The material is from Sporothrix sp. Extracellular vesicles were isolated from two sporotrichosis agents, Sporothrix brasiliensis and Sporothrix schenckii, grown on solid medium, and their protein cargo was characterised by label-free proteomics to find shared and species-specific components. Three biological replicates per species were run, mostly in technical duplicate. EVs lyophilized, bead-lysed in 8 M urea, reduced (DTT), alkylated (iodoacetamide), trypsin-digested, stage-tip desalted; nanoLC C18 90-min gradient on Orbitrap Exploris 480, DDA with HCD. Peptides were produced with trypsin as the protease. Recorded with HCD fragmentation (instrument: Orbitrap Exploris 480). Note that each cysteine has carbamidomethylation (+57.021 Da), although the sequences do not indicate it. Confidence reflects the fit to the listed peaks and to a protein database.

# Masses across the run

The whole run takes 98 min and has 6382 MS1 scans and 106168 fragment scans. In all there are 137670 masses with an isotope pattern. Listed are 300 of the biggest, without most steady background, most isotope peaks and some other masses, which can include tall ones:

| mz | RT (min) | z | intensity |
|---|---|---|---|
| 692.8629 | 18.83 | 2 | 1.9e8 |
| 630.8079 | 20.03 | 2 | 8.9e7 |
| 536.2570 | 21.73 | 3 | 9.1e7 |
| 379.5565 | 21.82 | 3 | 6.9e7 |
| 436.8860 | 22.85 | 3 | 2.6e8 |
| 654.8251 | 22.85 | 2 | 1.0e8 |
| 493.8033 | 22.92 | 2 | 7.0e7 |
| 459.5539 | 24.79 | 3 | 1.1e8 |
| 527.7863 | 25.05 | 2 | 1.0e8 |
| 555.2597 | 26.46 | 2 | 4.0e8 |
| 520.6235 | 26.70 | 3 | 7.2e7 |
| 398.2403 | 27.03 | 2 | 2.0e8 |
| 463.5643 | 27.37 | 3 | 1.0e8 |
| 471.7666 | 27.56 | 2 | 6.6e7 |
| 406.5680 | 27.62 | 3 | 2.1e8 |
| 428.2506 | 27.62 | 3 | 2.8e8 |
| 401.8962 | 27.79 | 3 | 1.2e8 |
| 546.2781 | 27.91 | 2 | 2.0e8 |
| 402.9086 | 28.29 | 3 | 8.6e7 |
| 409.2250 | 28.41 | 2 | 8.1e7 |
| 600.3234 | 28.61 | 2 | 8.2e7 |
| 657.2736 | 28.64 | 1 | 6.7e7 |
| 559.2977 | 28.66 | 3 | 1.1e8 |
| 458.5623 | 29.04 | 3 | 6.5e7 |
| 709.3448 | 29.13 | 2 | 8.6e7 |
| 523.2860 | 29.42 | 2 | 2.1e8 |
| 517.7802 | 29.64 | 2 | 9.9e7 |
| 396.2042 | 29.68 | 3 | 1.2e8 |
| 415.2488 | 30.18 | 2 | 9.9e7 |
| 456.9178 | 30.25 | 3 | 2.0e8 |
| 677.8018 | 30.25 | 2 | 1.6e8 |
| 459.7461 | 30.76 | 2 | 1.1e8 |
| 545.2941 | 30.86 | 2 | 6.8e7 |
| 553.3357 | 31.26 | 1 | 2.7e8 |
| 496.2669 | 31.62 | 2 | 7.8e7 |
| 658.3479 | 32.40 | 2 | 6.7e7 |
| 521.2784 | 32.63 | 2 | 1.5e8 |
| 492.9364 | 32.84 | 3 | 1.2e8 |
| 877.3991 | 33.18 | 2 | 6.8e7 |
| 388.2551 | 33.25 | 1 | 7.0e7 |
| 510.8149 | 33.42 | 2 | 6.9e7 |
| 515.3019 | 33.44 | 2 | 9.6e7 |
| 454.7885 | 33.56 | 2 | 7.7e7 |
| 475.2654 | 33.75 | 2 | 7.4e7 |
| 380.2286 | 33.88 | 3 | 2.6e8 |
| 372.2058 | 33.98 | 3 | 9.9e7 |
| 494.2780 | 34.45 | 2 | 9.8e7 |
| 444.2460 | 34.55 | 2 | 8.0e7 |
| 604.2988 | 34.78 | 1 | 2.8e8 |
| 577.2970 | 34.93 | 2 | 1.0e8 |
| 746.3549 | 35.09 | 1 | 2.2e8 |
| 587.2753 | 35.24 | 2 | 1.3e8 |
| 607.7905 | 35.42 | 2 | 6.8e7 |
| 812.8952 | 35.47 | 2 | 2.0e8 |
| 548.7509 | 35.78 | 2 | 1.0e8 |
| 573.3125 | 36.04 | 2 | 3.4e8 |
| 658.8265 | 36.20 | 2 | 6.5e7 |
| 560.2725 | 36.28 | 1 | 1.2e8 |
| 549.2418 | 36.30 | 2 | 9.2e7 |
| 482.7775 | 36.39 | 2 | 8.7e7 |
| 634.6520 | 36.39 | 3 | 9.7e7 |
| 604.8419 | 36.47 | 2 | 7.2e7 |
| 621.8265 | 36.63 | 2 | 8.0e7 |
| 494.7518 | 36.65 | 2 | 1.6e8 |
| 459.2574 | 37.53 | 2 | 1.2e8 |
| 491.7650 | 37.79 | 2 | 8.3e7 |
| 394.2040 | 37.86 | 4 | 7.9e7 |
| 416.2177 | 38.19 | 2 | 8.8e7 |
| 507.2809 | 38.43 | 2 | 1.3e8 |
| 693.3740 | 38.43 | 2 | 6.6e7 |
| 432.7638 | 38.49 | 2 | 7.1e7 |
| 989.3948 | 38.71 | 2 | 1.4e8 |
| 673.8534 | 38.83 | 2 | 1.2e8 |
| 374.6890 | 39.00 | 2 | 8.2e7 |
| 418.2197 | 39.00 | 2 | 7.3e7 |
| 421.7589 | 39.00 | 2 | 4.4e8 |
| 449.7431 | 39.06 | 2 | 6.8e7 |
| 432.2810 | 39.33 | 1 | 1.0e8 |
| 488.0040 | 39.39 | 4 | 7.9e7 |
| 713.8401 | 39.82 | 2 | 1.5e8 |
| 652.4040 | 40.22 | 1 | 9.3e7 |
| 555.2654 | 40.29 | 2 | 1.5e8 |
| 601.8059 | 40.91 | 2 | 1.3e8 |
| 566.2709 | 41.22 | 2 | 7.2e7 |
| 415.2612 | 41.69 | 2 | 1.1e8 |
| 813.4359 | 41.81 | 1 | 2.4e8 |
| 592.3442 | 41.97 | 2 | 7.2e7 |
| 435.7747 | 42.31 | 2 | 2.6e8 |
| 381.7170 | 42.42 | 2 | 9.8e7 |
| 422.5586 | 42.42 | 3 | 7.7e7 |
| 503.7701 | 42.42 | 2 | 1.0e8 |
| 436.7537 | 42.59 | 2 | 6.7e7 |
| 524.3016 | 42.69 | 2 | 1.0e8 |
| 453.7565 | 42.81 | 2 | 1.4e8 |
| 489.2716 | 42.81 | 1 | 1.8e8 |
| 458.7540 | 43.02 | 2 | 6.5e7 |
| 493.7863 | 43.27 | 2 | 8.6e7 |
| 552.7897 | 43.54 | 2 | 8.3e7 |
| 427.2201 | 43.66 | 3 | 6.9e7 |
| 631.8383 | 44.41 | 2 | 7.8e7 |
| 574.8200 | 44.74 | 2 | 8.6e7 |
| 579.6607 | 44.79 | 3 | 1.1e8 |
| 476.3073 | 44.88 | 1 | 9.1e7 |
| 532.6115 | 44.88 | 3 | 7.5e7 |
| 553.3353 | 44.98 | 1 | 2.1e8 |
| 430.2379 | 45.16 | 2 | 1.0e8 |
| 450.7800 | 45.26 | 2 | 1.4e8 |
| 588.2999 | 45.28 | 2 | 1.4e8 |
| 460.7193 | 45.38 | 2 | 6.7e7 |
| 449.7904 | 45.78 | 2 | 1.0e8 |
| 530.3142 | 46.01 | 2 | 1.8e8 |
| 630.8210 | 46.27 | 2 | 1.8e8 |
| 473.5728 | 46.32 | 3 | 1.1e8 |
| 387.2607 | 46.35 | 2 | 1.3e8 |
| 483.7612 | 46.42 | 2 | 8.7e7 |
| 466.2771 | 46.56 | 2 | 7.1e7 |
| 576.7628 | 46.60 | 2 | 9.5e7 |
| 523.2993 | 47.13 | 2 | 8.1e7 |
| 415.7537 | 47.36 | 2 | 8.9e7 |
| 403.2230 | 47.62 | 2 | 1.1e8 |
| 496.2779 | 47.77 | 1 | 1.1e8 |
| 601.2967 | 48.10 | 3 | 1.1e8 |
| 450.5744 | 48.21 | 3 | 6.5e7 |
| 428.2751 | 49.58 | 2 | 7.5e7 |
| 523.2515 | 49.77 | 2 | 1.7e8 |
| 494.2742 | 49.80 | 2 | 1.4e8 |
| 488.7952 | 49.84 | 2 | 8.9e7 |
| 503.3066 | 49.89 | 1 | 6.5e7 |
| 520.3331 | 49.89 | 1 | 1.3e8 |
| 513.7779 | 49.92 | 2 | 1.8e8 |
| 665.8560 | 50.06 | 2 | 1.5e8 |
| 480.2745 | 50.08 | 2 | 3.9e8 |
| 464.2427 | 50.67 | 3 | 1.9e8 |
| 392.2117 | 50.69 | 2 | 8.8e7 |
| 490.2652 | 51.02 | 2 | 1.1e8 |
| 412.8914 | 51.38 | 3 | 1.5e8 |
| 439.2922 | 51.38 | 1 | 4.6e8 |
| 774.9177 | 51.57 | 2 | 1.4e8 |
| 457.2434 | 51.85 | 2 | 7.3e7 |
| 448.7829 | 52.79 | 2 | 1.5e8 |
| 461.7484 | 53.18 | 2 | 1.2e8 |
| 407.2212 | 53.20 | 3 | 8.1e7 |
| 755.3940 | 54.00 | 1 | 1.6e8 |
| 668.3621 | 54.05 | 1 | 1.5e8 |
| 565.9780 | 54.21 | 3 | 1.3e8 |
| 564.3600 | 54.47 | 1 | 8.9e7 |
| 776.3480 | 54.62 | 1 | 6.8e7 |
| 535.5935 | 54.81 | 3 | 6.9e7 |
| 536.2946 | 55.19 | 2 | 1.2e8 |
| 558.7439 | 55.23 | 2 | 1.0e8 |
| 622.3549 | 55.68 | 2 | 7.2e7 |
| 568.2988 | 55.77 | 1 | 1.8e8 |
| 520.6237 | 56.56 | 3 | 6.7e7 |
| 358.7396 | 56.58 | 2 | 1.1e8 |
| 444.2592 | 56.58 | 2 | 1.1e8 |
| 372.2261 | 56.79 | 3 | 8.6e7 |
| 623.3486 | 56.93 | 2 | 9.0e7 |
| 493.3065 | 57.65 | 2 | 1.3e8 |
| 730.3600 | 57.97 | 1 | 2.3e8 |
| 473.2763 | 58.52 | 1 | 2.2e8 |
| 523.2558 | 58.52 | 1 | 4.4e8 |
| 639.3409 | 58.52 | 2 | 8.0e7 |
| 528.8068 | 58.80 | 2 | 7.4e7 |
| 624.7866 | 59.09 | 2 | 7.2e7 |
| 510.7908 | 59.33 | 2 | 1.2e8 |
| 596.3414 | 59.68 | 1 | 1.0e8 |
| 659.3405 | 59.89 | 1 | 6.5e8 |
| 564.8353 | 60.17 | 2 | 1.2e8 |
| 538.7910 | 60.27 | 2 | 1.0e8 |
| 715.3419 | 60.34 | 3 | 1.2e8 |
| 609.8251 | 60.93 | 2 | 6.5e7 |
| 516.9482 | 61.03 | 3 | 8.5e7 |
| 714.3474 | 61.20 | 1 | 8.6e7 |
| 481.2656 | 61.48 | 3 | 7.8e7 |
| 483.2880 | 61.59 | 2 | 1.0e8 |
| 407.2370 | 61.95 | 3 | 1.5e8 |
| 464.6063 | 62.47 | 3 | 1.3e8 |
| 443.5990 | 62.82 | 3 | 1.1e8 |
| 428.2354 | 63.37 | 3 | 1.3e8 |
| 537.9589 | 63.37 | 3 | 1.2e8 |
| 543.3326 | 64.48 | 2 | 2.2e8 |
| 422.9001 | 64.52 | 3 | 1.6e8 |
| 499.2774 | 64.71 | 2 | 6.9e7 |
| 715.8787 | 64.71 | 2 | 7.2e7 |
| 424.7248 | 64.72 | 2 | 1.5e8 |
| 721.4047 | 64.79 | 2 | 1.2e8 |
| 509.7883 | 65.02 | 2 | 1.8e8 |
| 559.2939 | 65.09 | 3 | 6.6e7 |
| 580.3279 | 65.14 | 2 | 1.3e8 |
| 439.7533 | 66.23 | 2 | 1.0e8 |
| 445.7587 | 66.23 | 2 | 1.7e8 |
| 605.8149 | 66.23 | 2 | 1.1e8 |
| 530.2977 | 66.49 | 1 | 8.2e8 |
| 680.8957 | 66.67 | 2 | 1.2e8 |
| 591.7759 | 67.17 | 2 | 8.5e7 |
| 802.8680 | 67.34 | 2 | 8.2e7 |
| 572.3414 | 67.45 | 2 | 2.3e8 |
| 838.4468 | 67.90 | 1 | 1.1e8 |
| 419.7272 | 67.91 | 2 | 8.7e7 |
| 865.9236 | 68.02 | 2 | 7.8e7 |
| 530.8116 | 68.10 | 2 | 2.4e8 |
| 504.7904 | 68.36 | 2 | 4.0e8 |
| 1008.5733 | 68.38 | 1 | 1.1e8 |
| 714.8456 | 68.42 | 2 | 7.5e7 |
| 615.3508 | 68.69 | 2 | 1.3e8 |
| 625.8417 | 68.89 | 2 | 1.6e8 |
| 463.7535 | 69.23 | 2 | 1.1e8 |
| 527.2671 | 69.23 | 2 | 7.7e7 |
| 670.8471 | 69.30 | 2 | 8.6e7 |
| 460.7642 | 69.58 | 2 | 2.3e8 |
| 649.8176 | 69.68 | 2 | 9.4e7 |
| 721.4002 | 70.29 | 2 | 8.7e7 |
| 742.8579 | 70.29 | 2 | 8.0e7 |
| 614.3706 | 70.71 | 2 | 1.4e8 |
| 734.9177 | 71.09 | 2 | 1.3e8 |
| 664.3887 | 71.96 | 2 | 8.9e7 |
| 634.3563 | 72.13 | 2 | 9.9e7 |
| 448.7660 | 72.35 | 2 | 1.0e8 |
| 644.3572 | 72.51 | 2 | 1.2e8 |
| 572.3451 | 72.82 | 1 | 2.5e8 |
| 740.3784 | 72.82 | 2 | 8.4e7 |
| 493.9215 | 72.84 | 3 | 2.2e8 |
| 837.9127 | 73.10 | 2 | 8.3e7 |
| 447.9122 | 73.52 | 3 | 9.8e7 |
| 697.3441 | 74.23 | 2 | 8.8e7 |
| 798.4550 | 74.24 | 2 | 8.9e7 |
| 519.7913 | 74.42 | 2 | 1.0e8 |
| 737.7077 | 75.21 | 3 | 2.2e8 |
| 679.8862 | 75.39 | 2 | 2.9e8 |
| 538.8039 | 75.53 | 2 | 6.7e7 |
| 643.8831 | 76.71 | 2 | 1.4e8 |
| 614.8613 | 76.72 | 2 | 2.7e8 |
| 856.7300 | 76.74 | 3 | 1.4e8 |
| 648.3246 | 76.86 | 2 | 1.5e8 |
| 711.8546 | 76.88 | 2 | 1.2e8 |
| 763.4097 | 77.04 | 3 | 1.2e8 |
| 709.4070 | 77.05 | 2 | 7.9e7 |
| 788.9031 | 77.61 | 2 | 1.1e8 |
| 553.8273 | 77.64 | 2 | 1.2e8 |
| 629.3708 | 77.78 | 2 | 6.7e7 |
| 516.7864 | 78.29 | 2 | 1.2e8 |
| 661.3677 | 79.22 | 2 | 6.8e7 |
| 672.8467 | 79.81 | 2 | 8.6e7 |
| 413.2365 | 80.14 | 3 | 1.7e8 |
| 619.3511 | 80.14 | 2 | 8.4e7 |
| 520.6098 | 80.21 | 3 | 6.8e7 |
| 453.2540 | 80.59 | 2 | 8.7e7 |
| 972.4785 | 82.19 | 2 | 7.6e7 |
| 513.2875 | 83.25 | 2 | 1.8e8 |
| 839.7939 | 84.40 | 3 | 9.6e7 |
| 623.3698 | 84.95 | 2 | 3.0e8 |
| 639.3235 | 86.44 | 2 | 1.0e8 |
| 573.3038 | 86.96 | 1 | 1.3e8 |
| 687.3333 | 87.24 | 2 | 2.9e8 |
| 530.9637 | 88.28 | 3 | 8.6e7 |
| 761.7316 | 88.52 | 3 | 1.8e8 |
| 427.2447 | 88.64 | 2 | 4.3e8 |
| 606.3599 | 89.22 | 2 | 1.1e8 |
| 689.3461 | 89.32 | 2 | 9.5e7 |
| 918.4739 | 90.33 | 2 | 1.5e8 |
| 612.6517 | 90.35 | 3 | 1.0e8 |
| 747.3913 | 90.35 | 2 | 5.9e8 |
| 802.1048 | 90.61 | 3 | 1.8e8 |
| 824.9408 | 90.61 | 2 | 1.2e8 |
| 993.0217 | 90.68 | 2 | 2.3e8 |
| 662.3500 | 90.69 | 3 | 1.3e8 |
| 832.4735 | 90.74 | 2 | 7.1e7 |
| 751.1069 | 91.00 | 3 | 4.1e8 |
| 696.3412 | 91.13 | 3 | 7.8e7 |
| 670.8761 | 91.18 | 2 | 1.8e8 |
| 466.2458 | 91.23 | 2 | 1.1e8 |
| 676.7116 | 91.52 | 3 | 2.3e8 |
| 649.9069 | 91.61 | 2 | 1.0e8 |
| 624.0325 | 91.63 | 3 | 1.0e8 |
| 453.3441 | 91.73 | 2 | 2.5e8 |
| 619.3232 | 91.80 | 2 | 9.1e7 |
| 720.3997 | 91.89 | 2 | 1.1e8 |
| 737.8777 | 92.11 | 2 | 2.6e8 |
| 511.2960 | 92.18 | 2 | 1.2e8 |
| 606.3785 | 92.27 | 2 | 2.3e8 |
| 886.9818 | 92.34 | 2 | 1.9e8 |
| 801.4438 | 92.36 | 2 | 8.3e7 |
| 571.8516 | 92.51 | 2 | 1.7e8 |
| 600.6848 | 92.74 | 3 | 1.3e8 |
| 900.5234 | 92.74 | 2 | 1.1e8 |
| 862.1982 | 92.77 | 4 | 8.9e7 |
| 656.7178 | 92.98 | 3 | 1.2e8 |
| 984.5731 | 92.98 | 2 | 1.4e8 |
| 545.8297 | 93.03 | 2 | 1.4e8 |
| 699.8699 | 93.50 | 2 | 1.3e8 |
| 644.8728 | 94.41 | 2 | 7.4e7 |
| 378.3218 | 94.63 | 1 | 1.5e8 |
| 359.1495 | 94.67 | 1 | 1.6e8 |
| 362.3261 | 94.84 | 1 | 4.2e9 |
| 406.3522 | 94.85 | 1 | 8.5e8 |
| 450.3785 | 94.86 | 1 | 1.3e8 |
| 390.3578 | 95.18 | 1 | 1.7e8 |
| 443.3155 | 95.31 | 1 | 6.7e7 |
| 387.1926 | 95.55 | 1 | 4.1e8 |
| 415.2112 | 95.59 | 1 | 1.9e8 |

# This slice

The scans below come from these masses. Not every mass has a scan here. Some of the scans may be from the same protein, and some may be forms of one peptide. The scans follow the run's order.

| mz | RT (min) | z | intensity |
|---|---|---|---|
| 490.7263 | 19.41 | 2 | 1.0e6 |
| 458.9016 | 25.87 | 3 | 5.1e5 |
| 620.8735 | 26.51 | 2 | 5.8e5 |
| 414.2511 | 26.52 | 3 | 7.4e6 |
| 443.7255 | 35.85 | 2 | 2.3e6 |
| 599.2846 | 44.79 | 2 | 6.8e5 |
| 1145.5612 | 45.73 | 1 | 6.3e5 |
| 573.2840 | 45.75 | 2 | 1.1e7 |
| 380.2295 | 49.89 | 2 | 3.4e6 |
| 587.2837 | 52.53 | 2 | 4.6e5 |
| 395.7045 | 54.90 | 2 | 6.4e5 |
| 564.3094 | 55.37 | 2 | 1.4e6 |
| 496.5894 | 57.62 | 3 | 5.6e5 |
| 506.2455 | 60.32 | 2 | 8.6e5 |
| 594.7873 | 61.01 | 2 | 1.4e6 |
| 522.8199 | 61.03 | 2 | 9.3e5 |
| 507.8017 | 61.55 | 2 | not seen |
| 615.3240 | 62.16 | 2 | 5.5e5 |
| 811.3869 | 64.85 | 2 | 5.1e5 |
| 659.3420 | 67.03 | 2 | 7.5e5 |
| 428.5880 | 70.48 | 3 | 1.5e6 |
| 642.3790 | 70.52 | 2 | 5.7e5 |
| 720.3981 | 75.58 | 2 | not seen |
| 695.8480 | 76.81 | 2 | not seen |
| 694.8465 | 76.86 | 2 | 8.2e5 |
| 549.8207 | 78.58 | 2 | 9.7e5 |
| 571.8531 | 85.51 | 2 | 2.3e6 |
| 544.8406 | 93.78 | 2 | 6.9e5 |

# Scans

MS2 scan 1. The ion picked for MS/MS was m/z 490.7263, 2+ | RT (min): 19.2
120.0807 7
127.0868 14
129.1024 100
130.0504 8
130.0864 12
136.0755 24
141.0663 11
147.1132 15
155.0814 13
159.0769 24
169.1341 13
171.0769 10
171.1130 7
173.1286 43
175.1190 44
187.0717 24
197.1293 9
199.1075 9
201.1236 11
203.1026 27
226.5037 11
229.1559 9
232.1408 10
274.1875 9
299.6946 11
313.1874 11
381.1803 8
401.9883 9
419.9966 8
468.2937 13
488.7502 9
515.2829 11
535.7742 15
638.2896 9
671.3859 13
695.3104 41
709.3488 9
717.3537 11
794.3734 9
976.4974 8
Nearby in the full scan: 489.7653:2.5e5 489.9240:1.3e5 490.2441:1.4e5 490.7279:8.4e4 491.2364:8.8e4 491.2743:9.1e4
Identified fragments: imm(Y) (136.0755), a2 (159.0769), y1 (175.1190), b2 (187.0717), y2 (232.1408), y5 (638.2896), y6 (695.3104), y7 (794.3734)
First choice: DAVGNEYGR
Est. probability: 85%
Protein: Vesicle coat component (ERV25, A0ABP0BTQ0, Sporothrix eucalyptigena)

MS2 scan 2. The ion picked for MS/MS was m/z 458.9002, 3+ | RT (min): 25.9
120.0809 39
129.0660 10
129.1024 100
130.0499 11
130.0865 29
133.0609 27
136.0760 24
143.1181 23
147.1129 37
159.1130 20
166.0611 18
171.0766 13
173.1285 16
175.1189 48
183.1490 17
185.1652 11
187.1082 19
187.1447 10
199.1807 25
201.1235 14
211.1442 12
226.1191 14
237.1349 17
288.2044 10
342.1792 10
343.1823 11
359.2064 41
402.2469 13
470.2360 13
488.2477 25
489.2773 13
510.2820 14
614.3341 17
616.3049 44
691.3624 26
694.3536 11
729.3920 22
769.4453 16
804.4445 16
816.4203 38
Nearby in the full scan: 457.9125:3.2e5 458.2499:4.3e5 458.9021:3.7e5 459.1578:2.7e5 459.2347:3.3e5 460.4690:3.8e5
Identified fragments: imm(F) (120.0809), b2 (129.0660), y1 (175.1189), y4 (402.2469), y5 (489.2773), b5 (510.2820)
First choice: AGRPQFDNSGVAR
Est. probability: 90%
Protein: Steryl acetyl hydrolase mug81 (mug81, A0ABP0CBD7, Sporothrix eucalyptigena)

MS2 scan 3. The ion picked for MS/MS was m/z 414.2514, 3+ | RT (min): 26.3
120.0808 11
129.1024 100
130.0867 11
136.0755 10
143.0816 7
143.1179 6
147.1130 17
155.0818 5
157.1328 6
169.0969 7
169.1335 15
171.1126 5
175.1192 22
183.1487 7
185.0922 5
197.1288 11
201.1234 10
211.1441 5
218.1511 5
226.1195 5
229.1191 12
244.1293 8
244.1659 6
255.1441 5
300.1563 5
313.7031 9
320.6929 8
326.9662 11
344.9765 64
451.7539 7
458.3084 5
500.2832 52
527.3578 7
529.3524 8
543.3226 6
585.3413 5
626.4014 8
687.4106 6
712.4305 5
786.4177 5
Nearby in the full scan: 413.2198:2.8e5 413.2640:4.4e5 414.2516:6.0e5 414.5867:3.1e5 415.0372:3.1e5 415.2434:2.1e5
Identified fragments: y1 (175.1192), b4-NH3²⁺ (211.1441), y7²⁺ (451.7539), y8²⁺ (500.2832), y6-NH3 (786.4177)
First choice: LKPVETELRR
Est. probability: 90%
Protein: Vesicle coat component (ERV25, A0ABP0BTQ0, Sporothrix eucalyptigena)

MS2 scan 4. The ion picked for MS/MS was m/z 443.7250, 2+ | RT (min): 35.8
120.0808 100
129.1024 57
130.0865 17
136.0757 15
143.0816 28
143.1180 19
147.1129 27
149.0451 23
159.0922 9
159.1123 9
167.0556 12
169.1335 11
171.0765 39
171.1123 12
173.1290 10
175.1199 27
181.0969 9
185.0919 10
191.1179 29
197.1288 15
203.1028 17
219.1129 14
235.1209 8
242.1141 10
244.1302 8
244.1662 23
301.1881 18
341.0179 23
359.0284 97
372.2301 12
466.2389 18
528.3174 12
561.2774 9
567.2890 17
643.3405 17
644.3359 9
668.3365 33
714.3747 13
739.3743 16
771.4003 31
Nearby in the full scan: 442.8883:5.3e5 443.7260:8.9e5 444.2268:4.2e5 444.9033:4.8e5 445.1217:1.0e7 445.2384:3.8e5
Identified fragments: imm(F) (120.0808), y1 (175.1199), a2 (191.1179), b2 (219.1129), y4 (466.2389), y5 (567.2890), y6 (668.3365), y7 (739.3743)
First choice: FATTGFSR
Est. probability: 99%
Protein: Coronin (CRN1, A0ABP0BKP7, Sporothrix eucalyptigena)

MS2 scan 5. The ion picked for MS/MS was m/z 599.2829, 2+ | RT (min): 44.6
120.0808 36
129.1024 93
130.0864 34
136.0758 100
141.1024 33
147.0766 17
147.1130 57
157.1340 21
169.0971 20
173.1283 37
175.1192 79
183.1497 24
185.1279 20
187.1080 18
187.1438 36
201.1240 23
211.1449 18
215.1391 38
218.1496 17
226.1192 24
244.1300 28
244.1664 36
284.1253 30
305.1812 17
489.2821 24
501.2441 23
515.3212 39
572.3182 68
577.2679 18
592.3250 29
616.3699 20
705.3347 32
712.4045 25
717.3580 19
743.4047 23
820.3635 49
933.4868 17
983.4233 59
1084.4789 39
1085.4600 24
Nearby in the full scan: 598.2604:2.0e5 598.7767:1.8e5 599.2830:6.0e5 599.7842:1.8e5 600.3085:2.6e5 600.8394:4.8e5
Identified fragments: imm(Y) (136.0758), y1 (175.1192), a2 (187.1438), b2 (215.1391), y5 (705.3347), y6 (820.3635), y7 (983.4233), y8 (1084.4789)
First choice: ITYDQLCER
Est. probability: 99%
Protein: ubiquitinyl hydrolase 1 (UBP15, A0ABP0BI51, Sporothrix eucalyptigena)

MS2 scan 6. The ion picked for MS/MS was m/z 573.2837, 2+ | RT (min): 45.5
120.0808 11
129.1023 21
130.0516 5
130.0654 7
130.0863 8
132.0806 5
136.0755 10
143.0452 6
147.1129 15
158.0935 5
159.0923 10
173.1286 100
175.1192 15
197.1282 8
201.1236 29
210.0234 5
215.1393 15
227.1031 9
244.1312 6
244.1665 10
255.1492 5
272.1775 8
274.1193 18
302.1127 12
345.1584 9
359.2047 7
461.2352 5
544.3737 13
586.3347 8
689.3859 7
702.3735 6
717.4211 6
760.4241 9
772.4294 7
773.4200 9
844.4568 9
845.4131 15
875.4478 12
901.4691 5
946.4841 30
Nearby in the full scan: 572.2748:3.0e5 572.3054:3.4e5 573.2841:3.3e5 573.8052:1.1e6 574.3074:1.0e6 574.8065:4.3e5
Identified fragments: y1-H2O (129.1023), y1-NH3 (130.0863), y1 (147.1129), imm(W) (159.0923), a2 (274.1193), b2 (302.1127), a3 (345.1584), y4 (461.2352), y6 (702.3735), y7 (773.4200), y8 (844.4568)
First choice: DWAAIQANEK
Est. probability: 99%
Protein: Vesicle coat component (ERV25, A0ABP0BTQ0, Sporothrix eucalyptigena)

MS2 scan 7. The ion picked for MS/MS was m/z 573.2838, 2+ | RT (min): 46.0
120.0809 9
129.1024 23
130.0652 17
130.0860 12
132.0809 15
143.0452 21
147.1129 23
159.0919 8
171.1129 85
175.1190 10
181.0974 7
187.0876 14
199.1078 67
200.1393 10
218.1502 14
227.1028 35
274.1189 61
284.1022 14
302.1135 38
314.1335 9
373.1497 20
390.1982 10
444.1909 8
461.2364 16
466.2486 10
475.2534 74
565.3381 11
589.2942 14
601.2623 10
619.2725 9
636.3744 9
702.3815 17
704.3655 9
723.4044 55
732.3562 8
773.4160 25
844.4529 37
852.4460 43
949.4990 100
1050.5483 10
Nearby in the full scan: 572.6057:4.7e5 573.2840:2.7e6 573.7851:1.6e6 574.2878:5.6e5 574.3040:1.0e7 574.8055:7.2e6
Same precursor as scan 6. Shared peaks include that scan's b2, y1, y4, y6, y7 and y8.
Identified fragments: y1-H2O (129.1024), y1-NH3 (130.0860), y1 (147.1129), imm(W) (159.0919), a2 (274.1189), b2-H2O (284.1022), b2 (302.1135), b3 (373.1497), y3 (390.1982), b4 (444.1909), y4 (461.2364), y5 (589.2942), y6 (702.3815), y7 (773.4160), y8 (844.4529)
First choice: DWAAIQANEK
Est. probability: 99%
Protein: Vesicle coat component (ERV25, A0ABP0BTQ0, Sporothrix eucalyptigena)

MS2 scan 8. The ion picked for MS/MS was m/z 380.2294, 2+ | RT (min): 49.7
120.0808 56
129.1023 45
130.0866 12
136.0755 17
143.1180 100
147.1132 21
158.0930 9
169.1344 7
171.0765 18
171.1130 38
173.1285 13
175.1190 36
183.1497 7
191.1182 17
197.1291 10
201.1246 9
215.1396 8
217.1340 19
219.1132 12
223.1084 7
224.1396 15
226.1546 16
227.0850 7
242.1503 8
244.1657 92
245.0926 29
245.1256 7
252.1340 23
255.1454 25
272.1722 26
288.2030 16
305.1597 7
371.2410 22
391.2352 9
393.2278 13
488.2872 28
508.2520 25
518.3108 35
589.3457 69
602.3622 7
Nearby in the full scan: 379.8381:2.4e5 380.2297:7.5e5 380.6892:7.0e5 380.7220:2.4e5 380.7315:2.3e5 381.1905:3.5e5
Identified fragments: imm(F) (120.0808), a2 (143.1180), y1-NH3 (158.0930), VP-CO internal (169.1344), b2 (171.1130), y1 (175.1190), AF-CO internal (191.1182), VP internal (197.1291), AF internal (219.1132), b3-H2O (224.1396), b3 (242.1503), y2-NH3 (255.1454), y2 (272.1722), y3 (371.2410), b5 (488.2872), y4 (518.3108), y5 (589.3457)
First choice: GLAFVPR
Est. probability: 98%
Protein: Coronin (CRN1, A0ABP0BKP7, Sporothrix eucalyptigena)

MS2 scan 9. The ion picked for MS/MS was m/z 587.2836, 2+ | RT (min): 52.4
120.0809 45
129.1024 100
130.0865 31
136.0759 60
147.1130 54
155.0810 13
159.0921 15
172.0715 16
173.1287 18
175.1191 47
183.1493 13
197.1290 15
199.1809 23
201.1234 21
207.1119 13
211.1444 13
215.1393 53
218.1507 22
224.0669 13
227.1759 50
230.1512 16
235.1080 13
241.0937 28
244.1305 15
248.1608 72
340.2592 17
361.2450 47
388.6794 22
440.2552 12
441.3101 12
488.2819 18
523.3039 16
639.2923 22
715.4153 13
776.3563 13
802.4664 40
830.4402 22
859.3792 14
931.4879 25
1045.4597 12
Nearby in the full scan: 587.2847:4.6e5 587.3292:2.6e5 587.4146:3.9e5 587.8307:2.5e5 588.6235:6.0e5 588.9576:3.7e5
Identified fragments: imm(F) (120.0809), y1-H2O (129.1024), y1-NH3 (130.0865), imm(Y) (136.0759), y1 (147.1130), imm(W) (159.0921), y2-NH3 (201.1234), y2 (218.1507), y7 (859.3792), y8 (1045.4597)
First choice: KWDYFTDAK
Est. probability: 99%
Protein: ubiquitinyl hydrolase 1 (UBP15, A0ABP0BI51, Sporothrix eucalyptigena)

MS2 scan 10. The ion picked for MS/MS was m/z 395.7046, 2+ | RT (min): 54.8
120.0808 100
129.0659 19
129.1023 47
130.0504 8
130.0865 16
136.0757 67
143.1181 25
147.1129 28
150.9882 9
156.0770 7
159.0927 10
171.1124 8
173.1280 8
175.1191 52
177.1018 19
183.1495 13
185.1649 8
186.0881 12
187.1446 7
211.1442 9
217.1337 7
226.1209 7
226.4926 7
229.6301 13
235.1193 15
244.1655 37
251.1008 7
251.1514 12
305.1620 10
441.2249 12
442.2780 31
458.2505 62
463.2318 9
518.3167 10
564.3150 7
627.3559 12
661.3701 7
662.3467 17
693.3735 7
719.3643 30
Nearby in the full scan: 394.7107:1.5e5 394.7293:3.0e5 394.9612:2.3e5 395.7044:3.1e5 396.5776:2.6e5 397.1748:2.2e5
Identified fragments: imm(F) (120.0808), b2 (129.0659), imm(W) (159.0927), y1 (175.1191), b3 (186.0881), y3-NH3 (441.2249), y3 (458.2505), y5 (662.3467), y6 (719.3643)
First choice: AGGFPWR
Est. probability: 80%
Protein: ubiquitinyl hydrolase 1 (UBP15, A0ABP0BI51, Sporothrix eucalyptigena), if the peptide is right

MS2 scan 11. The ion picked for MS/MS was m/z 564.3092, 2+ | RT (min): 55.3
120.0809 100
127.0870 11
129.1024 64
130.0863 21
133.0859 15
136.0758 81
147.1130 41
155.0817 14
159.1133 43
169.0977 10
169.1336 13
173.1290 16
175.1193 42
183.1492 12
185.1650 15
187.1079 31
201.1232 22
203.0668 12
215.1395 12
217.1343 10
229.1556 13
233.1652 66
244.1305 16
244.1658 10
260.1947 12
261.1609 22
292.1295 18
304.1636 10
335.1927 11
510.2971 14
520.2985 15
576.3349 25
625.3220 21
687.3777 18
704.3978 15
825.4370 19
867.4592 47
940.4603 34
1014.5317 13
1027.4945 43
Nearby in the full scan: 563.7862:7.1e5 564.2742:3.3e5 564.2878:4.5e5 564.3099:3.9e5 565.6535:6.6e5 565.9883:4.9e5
Identified fragments: imm(F) (120.0809), y1-H2O (129.1024), y1-NH3 (130.0863), imm(Y) (136.0758), y1 (147.1130), a2 (233.1652), b2 (261.1609), YQ internal (292.1295), y3 (335.1927), y5 (576.3349), y6-NH3 (687.3777), y6 (704.3978), y7 (867.4592), y8 (1014.5317)
First choice: LFYQLQTSK
Est. probability: 99%
Protein: ubiquitinyl hydrolase 1 (UBP15, A0ABP0BI51, Sporothrix eucalyptigena)
Likely also present: VSDSIDSYIK/2 at m/z 563.79, with b2 (187.1079), y4 (510.2971), y5 (625.3220), y7 (825.4370), y8 (940.4603), y9 (1027.4945)

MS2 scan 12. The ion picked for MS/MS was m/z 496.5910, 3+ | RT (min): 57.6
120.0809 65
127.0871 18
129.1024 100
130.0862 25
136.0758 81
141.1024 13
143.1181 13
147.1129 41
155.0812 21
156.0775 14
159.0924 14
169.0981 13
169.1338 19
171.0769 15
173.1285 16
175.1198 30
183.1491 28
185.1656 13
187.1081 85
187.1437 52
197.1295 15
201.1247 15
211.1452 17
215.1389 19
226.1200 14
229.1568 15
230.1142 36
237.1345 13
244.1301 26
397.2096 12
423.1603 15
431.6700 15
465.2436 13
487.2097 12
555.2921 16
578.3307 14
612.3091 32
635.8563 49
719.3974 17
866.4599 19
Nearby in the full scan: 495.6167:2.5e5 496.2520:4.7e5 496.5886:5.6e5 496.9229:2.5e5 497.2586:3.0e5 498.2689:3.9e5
Identified fragments: y1-H2O (129.1024), y1-NH3 (130.0862), imm(Y) (136.0758), y1 (147.1129), b2 (237.1345), b4 (465.2436), b5 (578.3307)
First choice: VHVELPDQYPYK
Est. probability: 90%
Protein: Ubiquitin-conjugating enzyme E2 H (ubc8, A0ABP0CZ73, Sporothrix eucalyptigena)

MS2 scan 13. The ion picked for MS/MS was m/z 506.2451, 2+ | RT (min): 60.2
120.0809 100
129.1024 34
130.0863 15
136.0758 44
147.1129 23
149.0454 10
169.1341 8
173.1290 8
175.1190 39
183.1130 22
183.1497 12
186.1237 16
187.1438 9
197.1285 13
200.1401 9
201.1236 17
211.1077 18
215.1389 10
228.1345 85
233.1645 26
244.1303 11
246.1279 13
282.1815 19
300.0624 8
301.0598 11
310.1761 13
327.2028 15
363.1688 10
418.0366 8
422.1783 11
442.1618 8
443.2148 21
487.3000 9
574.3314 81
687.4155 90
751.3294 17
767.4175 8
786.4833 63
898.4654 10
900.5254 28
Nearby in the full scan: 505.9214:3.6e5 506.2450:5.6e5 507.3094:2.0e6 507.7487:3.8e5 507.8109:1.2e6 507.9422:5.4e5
Identified fragments: imm(F) (120.0809), y1-H2O (129.1024), y1-NH3 (130.0863), imm(Y) (136.0758), y1 (147.1129), a2 (233.1645), y2 (310.1761), YDY internal (442.1618), y5 (751.3294)
First choice: FLYDYYK
Est. probability: 95%
Protein: ubiquitinyl hydrolase 1 (UBP15, A0ABP0BI51, Sporothrix eucalyptigena)

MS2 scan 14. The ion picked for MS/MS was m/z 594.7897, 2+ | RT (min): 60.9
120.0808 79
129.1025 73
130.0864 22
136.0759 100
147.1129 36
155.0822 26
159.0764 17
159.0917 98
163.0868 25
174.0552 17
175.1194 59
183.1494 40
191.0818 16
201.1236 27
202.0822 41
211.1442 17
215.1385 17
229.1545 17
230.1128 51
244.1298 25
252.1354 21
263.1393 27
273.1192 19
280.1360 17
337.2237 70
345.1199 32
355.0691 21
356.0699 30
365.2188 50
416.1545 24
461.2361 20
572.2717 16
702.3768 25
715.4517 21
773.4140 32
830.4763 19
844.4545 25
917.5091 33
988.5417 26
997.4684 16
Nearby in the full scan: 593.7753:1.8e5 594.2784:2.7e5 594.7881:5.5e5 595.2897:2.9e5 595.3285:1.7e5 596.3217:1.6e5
Compared with scan 7, this peptide measures about 43.01 Da heavier. Shared peaks include scan 7's y1, y4, y6, y7 and y8. Shifted by that mass: that scan's b2 to 345.1199, b3 to 416.1545.
Identified fragments: y1-H2O (129.1025), y1-NH3 (130.0864), y1 (147.1129), imm(W) (159.0917), b2 (345.1199), b3 (416.1545), y4 (461.2361), y5-NH3 (572.2717), y6 (702.3768), y7 (773.4140), y8 (844.4545)
First choice: (carb)-DWAAIQANEK
Est. probability: 75%
Protein: Vesicle coat component (ERV25, A0ABP0BTQ0, Sporothrix eucalyptigena), if the peptide is right

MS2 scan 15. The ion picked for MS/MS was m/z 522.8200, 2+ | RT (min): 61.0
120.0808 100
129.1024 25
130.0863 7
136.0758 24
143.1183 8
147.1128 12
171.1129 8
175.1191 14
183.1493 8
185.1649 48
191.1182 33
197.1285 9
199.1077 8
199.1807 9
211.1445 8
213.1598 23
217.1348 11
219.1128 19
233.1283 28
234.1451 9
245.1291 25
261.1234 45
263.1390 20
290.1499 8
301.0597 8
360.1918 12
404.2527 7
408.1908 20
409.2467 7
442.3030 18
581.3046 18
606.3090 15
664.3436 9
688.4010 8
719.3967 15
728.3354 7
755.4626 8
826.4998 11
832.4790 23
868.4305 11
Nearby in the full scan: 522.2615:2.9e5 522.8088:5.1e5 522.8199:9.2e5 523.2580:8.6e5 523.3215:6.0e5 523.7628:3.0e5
Identified fragments: y1-H2O (129.1024), y1-NH3 (130.0863), y1 (147.1128), a2 (185.1649), b2 (213.1598), y2 (234.1451), y4 (404.2527), y6 (606.3090), y7 (719.3967), y8 (832.4790)
First choice: LVLLSDGISK
Est. probability: 99%
Protein: ubiquitinyl hydrolase 1 (UBP15, A0ABP0BI51, Sporothrix eucalyptigena)

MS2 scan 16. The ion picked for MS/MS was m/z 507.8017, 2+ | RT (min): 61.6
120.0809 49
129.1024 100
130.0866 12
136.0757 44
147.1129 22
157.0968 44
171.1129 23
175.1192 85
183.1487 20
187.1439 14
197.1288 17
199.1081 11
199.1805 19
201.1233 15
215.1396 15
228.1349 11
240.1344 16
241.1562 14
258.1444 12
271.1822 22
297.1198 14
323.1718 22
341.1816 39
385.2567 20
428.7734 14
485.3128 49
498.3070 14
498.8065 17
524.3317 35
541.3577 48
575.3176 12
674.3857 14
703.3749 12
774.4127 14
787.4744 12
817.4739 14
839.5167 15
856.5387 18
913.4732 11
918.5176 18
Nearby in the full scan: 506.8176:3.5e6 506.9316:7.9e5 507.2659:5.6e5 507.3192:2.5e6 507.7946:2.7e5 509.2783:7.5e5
Identified fragments: y1 (175.1192), b3 (228.1349), y6 (674.3857), y7 (787.4744)
First choice: GAVLESLVAR
Est. probability: 70%
Could also be: LGGLREIEK 10%
Protein: Steryl acetyl hydrolase mug81 (mug81, A0ABP0CBD7, Sporothrix eucalyptigena), if the peptide is right

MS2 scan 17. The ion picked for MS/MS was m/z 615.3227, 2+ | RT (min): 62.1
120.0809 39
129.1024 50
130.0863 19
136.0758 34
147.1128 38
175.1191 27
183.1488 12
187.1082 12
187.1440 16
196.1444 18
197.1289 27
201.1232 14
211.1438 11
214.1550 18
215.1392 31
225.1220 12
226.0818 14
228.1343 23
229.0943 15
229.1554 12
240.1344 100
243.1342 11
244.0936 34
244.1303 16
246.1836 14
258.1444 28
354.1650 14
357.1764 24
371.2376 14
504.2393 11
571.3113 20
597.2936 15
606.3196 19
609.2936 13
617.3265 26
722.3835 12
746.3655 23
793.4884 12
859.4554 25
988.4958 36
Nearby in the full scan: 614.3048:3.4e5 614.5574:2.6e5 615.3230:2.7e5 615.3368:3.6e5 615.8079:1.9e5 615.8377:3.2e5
Identified fragments: y1 (175.1191), a2 (214.1550), b2-NH3 (225.1220), b3-NH3 (354.1650), y4 (504.2393), parent-H2O²⁺ (606.3196), y5 (617.3265), y6 (746.3655), y7 (859.4554), y8 (988.4958)
First choice: QLELELEEAR
Est. probability: 99%
Protein: Coronin (CRN1, A0ABP0BKP7, Sporothrix eucalyptigena)

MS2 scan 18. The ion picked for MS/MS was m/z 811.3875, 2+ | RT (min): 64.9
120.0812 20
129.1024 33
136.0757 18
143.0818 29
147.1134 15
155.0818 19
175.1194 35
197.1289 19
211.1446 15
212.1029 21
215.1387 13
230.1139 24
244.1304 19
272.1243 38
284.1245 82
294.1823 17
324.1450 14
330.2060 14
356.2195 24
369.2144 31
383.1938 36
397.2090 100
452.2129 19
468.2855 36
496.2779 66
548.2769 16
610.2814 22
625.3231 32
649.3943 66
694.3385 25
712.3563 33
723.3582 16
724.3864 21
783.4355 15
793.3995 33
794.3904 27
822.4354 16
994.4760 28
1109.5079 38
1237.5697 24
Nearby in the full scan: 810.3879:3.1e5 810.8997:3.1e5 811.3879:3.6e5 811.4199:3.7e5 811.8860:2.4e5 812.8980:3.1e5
Identified fragments: imm(F) (120.0812), b2 (143.0818), y1 (175.1194), a3 (244.1304), b3 (272.1243), y4 (610.2814), y5 (723.3582), y6 (822.4354), y8 (994.4760), y9 (1109.5079), y10 (1237.5697)
First choice: AAELQDGDVICFQR
Est. probability: 99%
Protein: ubiquitinyl hydrolase 1 (UBP15, A0ABP0BI51, Sporothrix eucalyptigena)

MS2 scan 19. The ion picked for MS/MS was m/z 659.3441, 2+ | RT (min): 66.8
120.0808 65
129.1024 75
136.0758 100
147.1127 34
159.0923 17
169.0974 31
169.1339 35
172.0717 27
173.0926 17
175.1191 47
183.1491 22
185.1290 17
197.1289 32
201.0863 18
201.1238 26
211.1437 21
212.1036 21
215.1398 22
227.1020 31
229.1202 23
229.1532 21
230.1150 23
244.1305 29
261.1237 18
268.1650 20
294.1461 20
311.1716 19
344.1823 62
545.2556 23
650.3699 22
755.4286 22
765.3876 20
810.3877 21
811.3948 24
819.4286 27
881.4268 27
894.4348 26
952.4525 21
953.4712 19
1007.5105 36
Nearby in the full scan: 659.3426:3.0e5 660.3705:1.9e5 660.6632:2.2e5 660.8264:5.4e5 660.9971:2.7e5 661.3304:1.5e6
Identified fragments: imm(Y) (136.0758), y1 (175.1191), b2 (212.1036), b3-NH3 (294.1461), b3 (311.1716), y5 (650.3699), y6 (765.3876), y7 (894.4348), y8 (1007.5105)
First choice: NPVLEDIYAQR
Est. probability: 95%
Protein: Steryl acetyl hydrolase mug81 (mug81, A0ABP0CBD7, Sporothrix eucalyptigena)

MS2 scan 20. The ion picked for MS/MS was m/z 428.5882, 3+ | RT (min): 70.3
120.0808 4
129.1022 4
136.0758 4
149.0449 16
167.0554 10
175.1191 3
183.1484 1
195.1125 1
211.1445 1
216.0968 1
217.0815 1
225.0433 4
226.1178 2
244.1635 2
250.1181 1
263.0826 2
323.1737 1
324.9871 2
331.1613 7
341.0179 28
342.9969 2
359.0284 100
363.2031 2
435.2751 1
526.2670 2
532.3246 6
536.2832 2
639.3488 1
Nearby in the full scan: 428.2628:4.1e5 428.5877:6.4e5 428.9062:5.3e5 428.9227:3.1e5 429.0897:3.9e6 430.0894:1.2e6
Identified fragments: imm(F) (120.0808), y1 (175.1191), y3 (435.2751), y4 (532.3246), b6 (639.3488)
First choice: GKIPDQIPLFR
Est. probability: 90%
Protein: Coronin (CRN1, A0ABP0BKP7, Sporothrix eucalyptigena)

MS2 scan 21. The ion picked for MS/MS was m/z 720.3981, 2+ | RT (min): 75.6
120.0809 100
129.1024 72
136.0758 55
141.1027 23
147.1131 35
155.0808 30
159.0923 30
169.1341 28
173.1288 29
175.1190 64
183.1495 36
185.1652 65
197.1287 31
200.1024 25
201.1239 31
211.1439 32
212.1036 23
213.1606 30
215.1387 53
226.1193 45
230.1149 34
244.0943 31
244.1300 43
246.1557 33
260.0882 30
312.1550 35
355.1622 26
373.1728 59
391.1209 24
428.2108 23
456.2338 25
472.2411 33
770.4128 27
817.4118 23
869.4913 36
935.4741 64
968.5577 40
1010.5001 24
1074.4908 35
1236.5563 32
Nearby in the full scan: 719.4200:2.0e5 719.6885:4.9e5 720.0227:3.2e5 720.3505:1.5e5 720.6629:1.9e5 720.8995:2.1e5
Identified fragments: none
First choice: unassigned

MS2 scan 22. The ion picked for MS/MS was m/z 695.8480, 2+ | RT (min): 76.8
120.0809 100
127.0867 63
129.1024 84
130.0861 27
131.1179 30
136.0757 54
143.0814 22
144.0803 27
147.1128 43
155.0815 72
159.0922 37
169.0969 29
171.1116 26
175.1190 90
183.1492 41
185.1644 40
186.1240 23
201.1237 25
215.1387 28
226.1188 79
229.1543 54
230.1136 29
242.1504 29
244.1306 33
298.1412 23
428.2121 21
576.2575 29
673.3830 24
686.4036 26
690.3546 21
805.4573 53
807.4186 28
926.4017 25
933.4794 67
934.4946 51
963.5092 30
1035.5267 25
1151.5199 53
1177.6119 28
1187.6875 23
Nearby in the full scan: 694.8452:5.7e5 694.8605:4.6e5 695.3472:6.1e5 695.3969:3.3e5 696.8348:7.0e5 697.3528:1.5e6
Identified fragments: imm(F) (120.0809), a2 (127.0867), y1-H2O (129.1024), y1-NH3 (130.0861), y1 (147.1128), b2 (155.0815), imm(W) (159.0922), b3 (226.1188), PAE internal (298.1412), y8 (933.4794)
First choice: GPAETPFEGGLWK with an M+2 precursor
Est. probability: 60%
Protein: Ubiquitin-conjugating enzyme E2 H (ubc8, A0ABP0CZ73, Sporothrix eucalyptigena), if the peptide is right

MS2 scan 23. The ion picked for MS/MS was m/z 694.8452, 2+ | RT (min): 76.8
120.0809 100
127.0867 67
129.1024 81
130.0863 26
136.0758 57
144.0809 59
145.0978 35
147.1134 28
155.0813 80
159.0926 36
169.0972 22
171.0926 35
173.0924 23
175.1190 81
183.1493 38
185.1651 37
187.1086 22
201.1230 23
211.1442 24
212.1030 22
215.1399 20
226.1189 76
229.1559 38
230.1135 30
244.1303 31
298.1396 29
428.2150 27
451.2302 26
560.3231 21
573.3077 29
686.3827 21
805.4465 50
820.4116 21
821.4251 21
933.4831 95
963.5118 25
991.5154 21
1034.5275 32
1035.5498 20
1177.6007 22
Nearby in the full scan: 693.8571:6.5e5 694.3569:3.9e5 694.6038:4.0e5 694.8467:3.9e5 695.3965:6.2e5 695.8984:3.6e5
Identified fragments: imm(F) (120.0809), a2 (127.0867), y1-H2O (129.1024), y1-NH3 (130.0863), y1 (147.1134), b2 (155.0813), imm(W) (159.0926), b3 (226.1189), PAE internal (298.1396), y5 (560.3231), y8 (933.4831), y9 (1034.5275)
First choice: GPAETPFEGGLWK
Est. probability: 99%
Protein: Ubiquitin-conjugating enzyme E2 H (ubc8, A0ABP0CZ73, Sporothrix eucalyptigena)

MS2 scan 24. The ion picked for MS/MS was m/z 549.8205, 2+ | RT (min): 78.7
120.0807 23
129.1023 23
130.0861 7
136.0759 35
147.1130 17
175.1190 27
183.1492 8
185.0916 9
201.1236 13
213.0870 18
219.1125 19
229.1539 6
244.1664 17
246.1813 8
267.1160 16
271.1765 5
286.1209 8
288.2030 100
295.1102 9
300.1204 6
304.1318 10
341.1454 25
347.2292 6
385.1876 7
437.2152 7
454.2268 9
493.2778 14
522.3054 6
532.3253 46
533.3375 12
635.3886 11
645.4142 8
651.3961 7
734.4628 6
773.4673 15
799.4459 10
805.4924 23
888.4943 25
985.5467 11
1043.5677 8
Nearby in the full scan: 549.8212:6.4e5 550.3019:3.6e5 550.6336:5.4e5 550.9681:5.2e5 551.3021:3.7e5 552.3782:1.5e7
Relative to scan 20, this peptide measures about 185.12 Da lighter. Recurring here: that scan's y1 and y4. Moved by the same mass: scan 20's b6 to 454.2268 (b4 here).
Identified fragments: imm(F) (120.0807), y1 (175.1190), a2 (183.1492), PDQ internal (341.1454), b4 (454.2268), y8²⁺ (493.2778), y4 (532.3253), y5 (645.4142), y6 (773.4673), y7 (888.4943), y8 (985.5467)
First choice: IPDQIPLFR
Est. probability: 99%
Protein: Coronin (CRN1, A0ABP0BKP7, Sporothrix eucalyptigena)

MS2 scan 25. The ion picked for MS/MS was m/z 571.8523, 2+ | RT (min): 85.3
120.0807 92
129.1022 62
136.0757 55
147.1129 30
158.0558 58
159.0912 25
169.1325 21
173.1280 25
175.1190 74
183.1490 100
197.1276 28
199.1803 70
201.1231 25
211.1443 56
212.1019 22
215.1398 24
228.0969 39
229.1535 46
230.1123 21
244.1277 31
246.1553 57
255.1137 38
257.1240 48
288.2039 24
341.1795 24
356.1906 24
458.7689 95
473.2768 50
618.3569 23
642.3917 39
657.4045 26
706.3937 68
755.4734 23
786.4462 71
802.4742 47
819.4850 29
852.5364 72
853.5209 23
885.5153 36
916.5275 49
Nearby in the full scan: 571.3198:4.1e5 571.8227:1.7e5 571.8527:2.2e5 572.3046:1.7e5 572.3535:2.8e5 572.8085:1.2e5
Identified fragments: y1 (175.1190), a2 (199.1803), y2 (288.2039), y8²⁺ (458.7689), y6-CH4SO (642.3917), y6 (706.3937), y7 (819.4850), y8-CH4SO (852.5364), y8 (916.5275)
First choice: LLPLSM(ox)LALR
Est. probability: 99%
Protein: Translocation protein SEC62 (SEC62, A0ABP0BXT8, Sporothrix eucalyptigena)

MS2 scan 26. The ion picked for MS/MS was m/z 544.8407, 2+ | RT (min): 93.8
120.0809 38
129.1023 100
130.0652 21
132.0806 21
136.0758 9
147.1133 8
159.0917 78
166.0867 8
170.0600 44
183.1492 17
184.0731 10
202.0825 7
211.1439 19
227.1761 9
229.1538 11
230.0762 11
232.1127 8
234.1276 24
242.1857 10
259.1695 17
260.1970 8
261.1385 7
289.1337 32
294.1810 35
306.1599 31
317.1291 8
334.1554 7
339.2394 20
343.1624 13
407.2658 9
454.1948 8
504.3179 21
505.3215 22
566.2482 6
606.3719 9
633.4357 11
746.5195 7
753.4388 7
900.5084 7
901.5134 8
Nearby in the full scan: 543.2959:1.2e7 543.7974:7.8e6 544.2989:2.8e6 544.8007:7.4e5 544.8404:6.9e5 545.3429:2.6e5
Identified fragments: imm(F) (120.0809), y1-H2O (129.1023), y1 (147.1133), a2 (202.0825), b2 (230.0762), y2-H2O (242.1857), y2 (260.1970), b3 (343.1624), y3 (407.2658), y5 (633.4357), y6 (746.5195)
First choice: NDLILLFLK
Est. probability: 99%
Protein: ubiquitinyl hydrolase 1 (UBP15, A0ABP0BI51, Sporothrix eucalyptigena)

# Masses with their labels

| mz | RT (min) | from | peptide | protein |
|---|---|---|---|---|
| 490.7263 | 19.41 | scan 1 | DAVGNEYGR | ERV25 |
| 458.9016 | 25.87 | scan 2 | AGRPQFDNSGVAR | mug81 |
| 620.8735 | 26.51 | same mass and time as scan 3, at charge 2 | LKPVETELRR | ERV25 |
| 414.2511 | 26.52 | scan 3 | LKPVETELRR | ERV25 |
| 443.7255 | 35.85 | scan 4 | FATTGFSR | CRN1 |
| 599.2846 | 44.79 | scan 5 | ITYDQLCER | UBP15 |
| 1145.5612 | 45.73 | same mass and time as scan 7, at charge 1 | DWAAIQANEK | ERV25 |
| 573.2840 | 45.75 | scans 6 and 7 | DWAAIQANEK | ERV25 |
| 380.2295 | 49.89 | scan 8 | GLAFVPR | CRN1 |
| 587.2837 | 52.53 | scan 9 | KWDYFTDAK | UBP15 |
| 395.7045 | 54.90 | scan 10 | AGGFPWR (uncertain) | UBP15, if the peptide is right |
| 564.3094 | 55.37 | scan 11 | LFYQLQTSK | UBP15 |
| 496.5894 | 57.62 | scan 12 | VHVELPDQYPYK | ubc8 |
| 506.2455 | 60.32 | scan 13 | FLYDYYK | UBP15 |
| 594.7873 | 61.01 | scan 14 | (carb)-DWAAIQANEK (uncertain) | ERV25, if the peptide is right |
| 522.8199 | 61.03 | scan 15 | LVLLSDGISK | UBP15 |
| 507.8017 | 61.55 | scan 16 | GAVLESLVAR (uncertain) | mug81, if the peptide is right |
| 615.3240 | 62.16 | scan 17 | QLELELEEAR | CRN1 |
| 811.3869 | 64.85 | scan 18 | AAELQDGDVICFQR | UBP15 |
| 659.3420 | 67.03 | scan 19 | NPVLEDIYAQR | mug81 |
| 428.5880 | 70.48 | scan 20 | GKIPDQIPLFR | CRN1 |
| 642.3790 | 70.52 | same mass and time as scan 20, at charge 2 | GKIPDQIPLFR | CRN1 |
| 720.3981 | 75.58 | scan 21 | unlabelled | - |
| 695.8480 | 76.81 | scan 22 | GPAETPFEGGLWK with an M+2 precursor (uncertain) | ubc8, if the peptide is right |
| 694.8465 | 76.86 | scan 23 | GPAETPFEGGLWK | ubc8 |
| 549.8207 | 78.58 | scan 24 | IPDQIPLFR | CRN1 |
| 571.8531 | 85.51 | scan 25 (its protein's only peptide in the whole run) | LLPLSM(ox)LALR | SEC62 (rests on one peptide) |
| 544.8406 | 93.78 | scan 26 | NDLILLFLK | UBP15 |

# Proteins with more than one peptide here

- Scans 1, 3, 6 and 7: 3 peptides of Vesicle coat component (ERV25, A0ABP0BTQ0, Sporothrix eucalyptigena). These scans cover residues 69-77 and 129-148 of its 213 residues. Scan 14 may belong here too.
- Scans 2 and 19: 2 peptides of Steryl acetyl hydrolase mug81 (mug81, A0ABP0CBD7, Sporothrix eucalyptigena). These scans cover residues 1157-1167 and 1537-1549 of its 2058 residues. Scan 16 may belong here too.
- Scans 4, 8, 17, 20 and 24: 5 peptides of Coronin (CRN1, A0ABP0BKP7, Sporothrix eucalyptigena). These scans cover residues 68-78, 237-244, 319-325 and 608-617 of its 618 residues.
- Scans 5, 9, 11, 13, 15, 18 and 26: 7 peptides of ubiquitinyl hydrolase 1 (UBP15, A0ABP0BI51, Sporothrix eucalyptigena). These scans cover residues 259-267, 406-412, 710-718, 786-799, 828-836, 873-881 and 959-968 of its 1153 residues. Scan 10 may belong here too.
- Scans 12 and 23: 2 peptides of Ubiquitin-conjugating enzyme E2 H (ubc8, A0ABP0CZ73, Sporothrix eucalyptigena). These scans cover residues 35-59 of its 182 residues. Scan 22 may belong here too.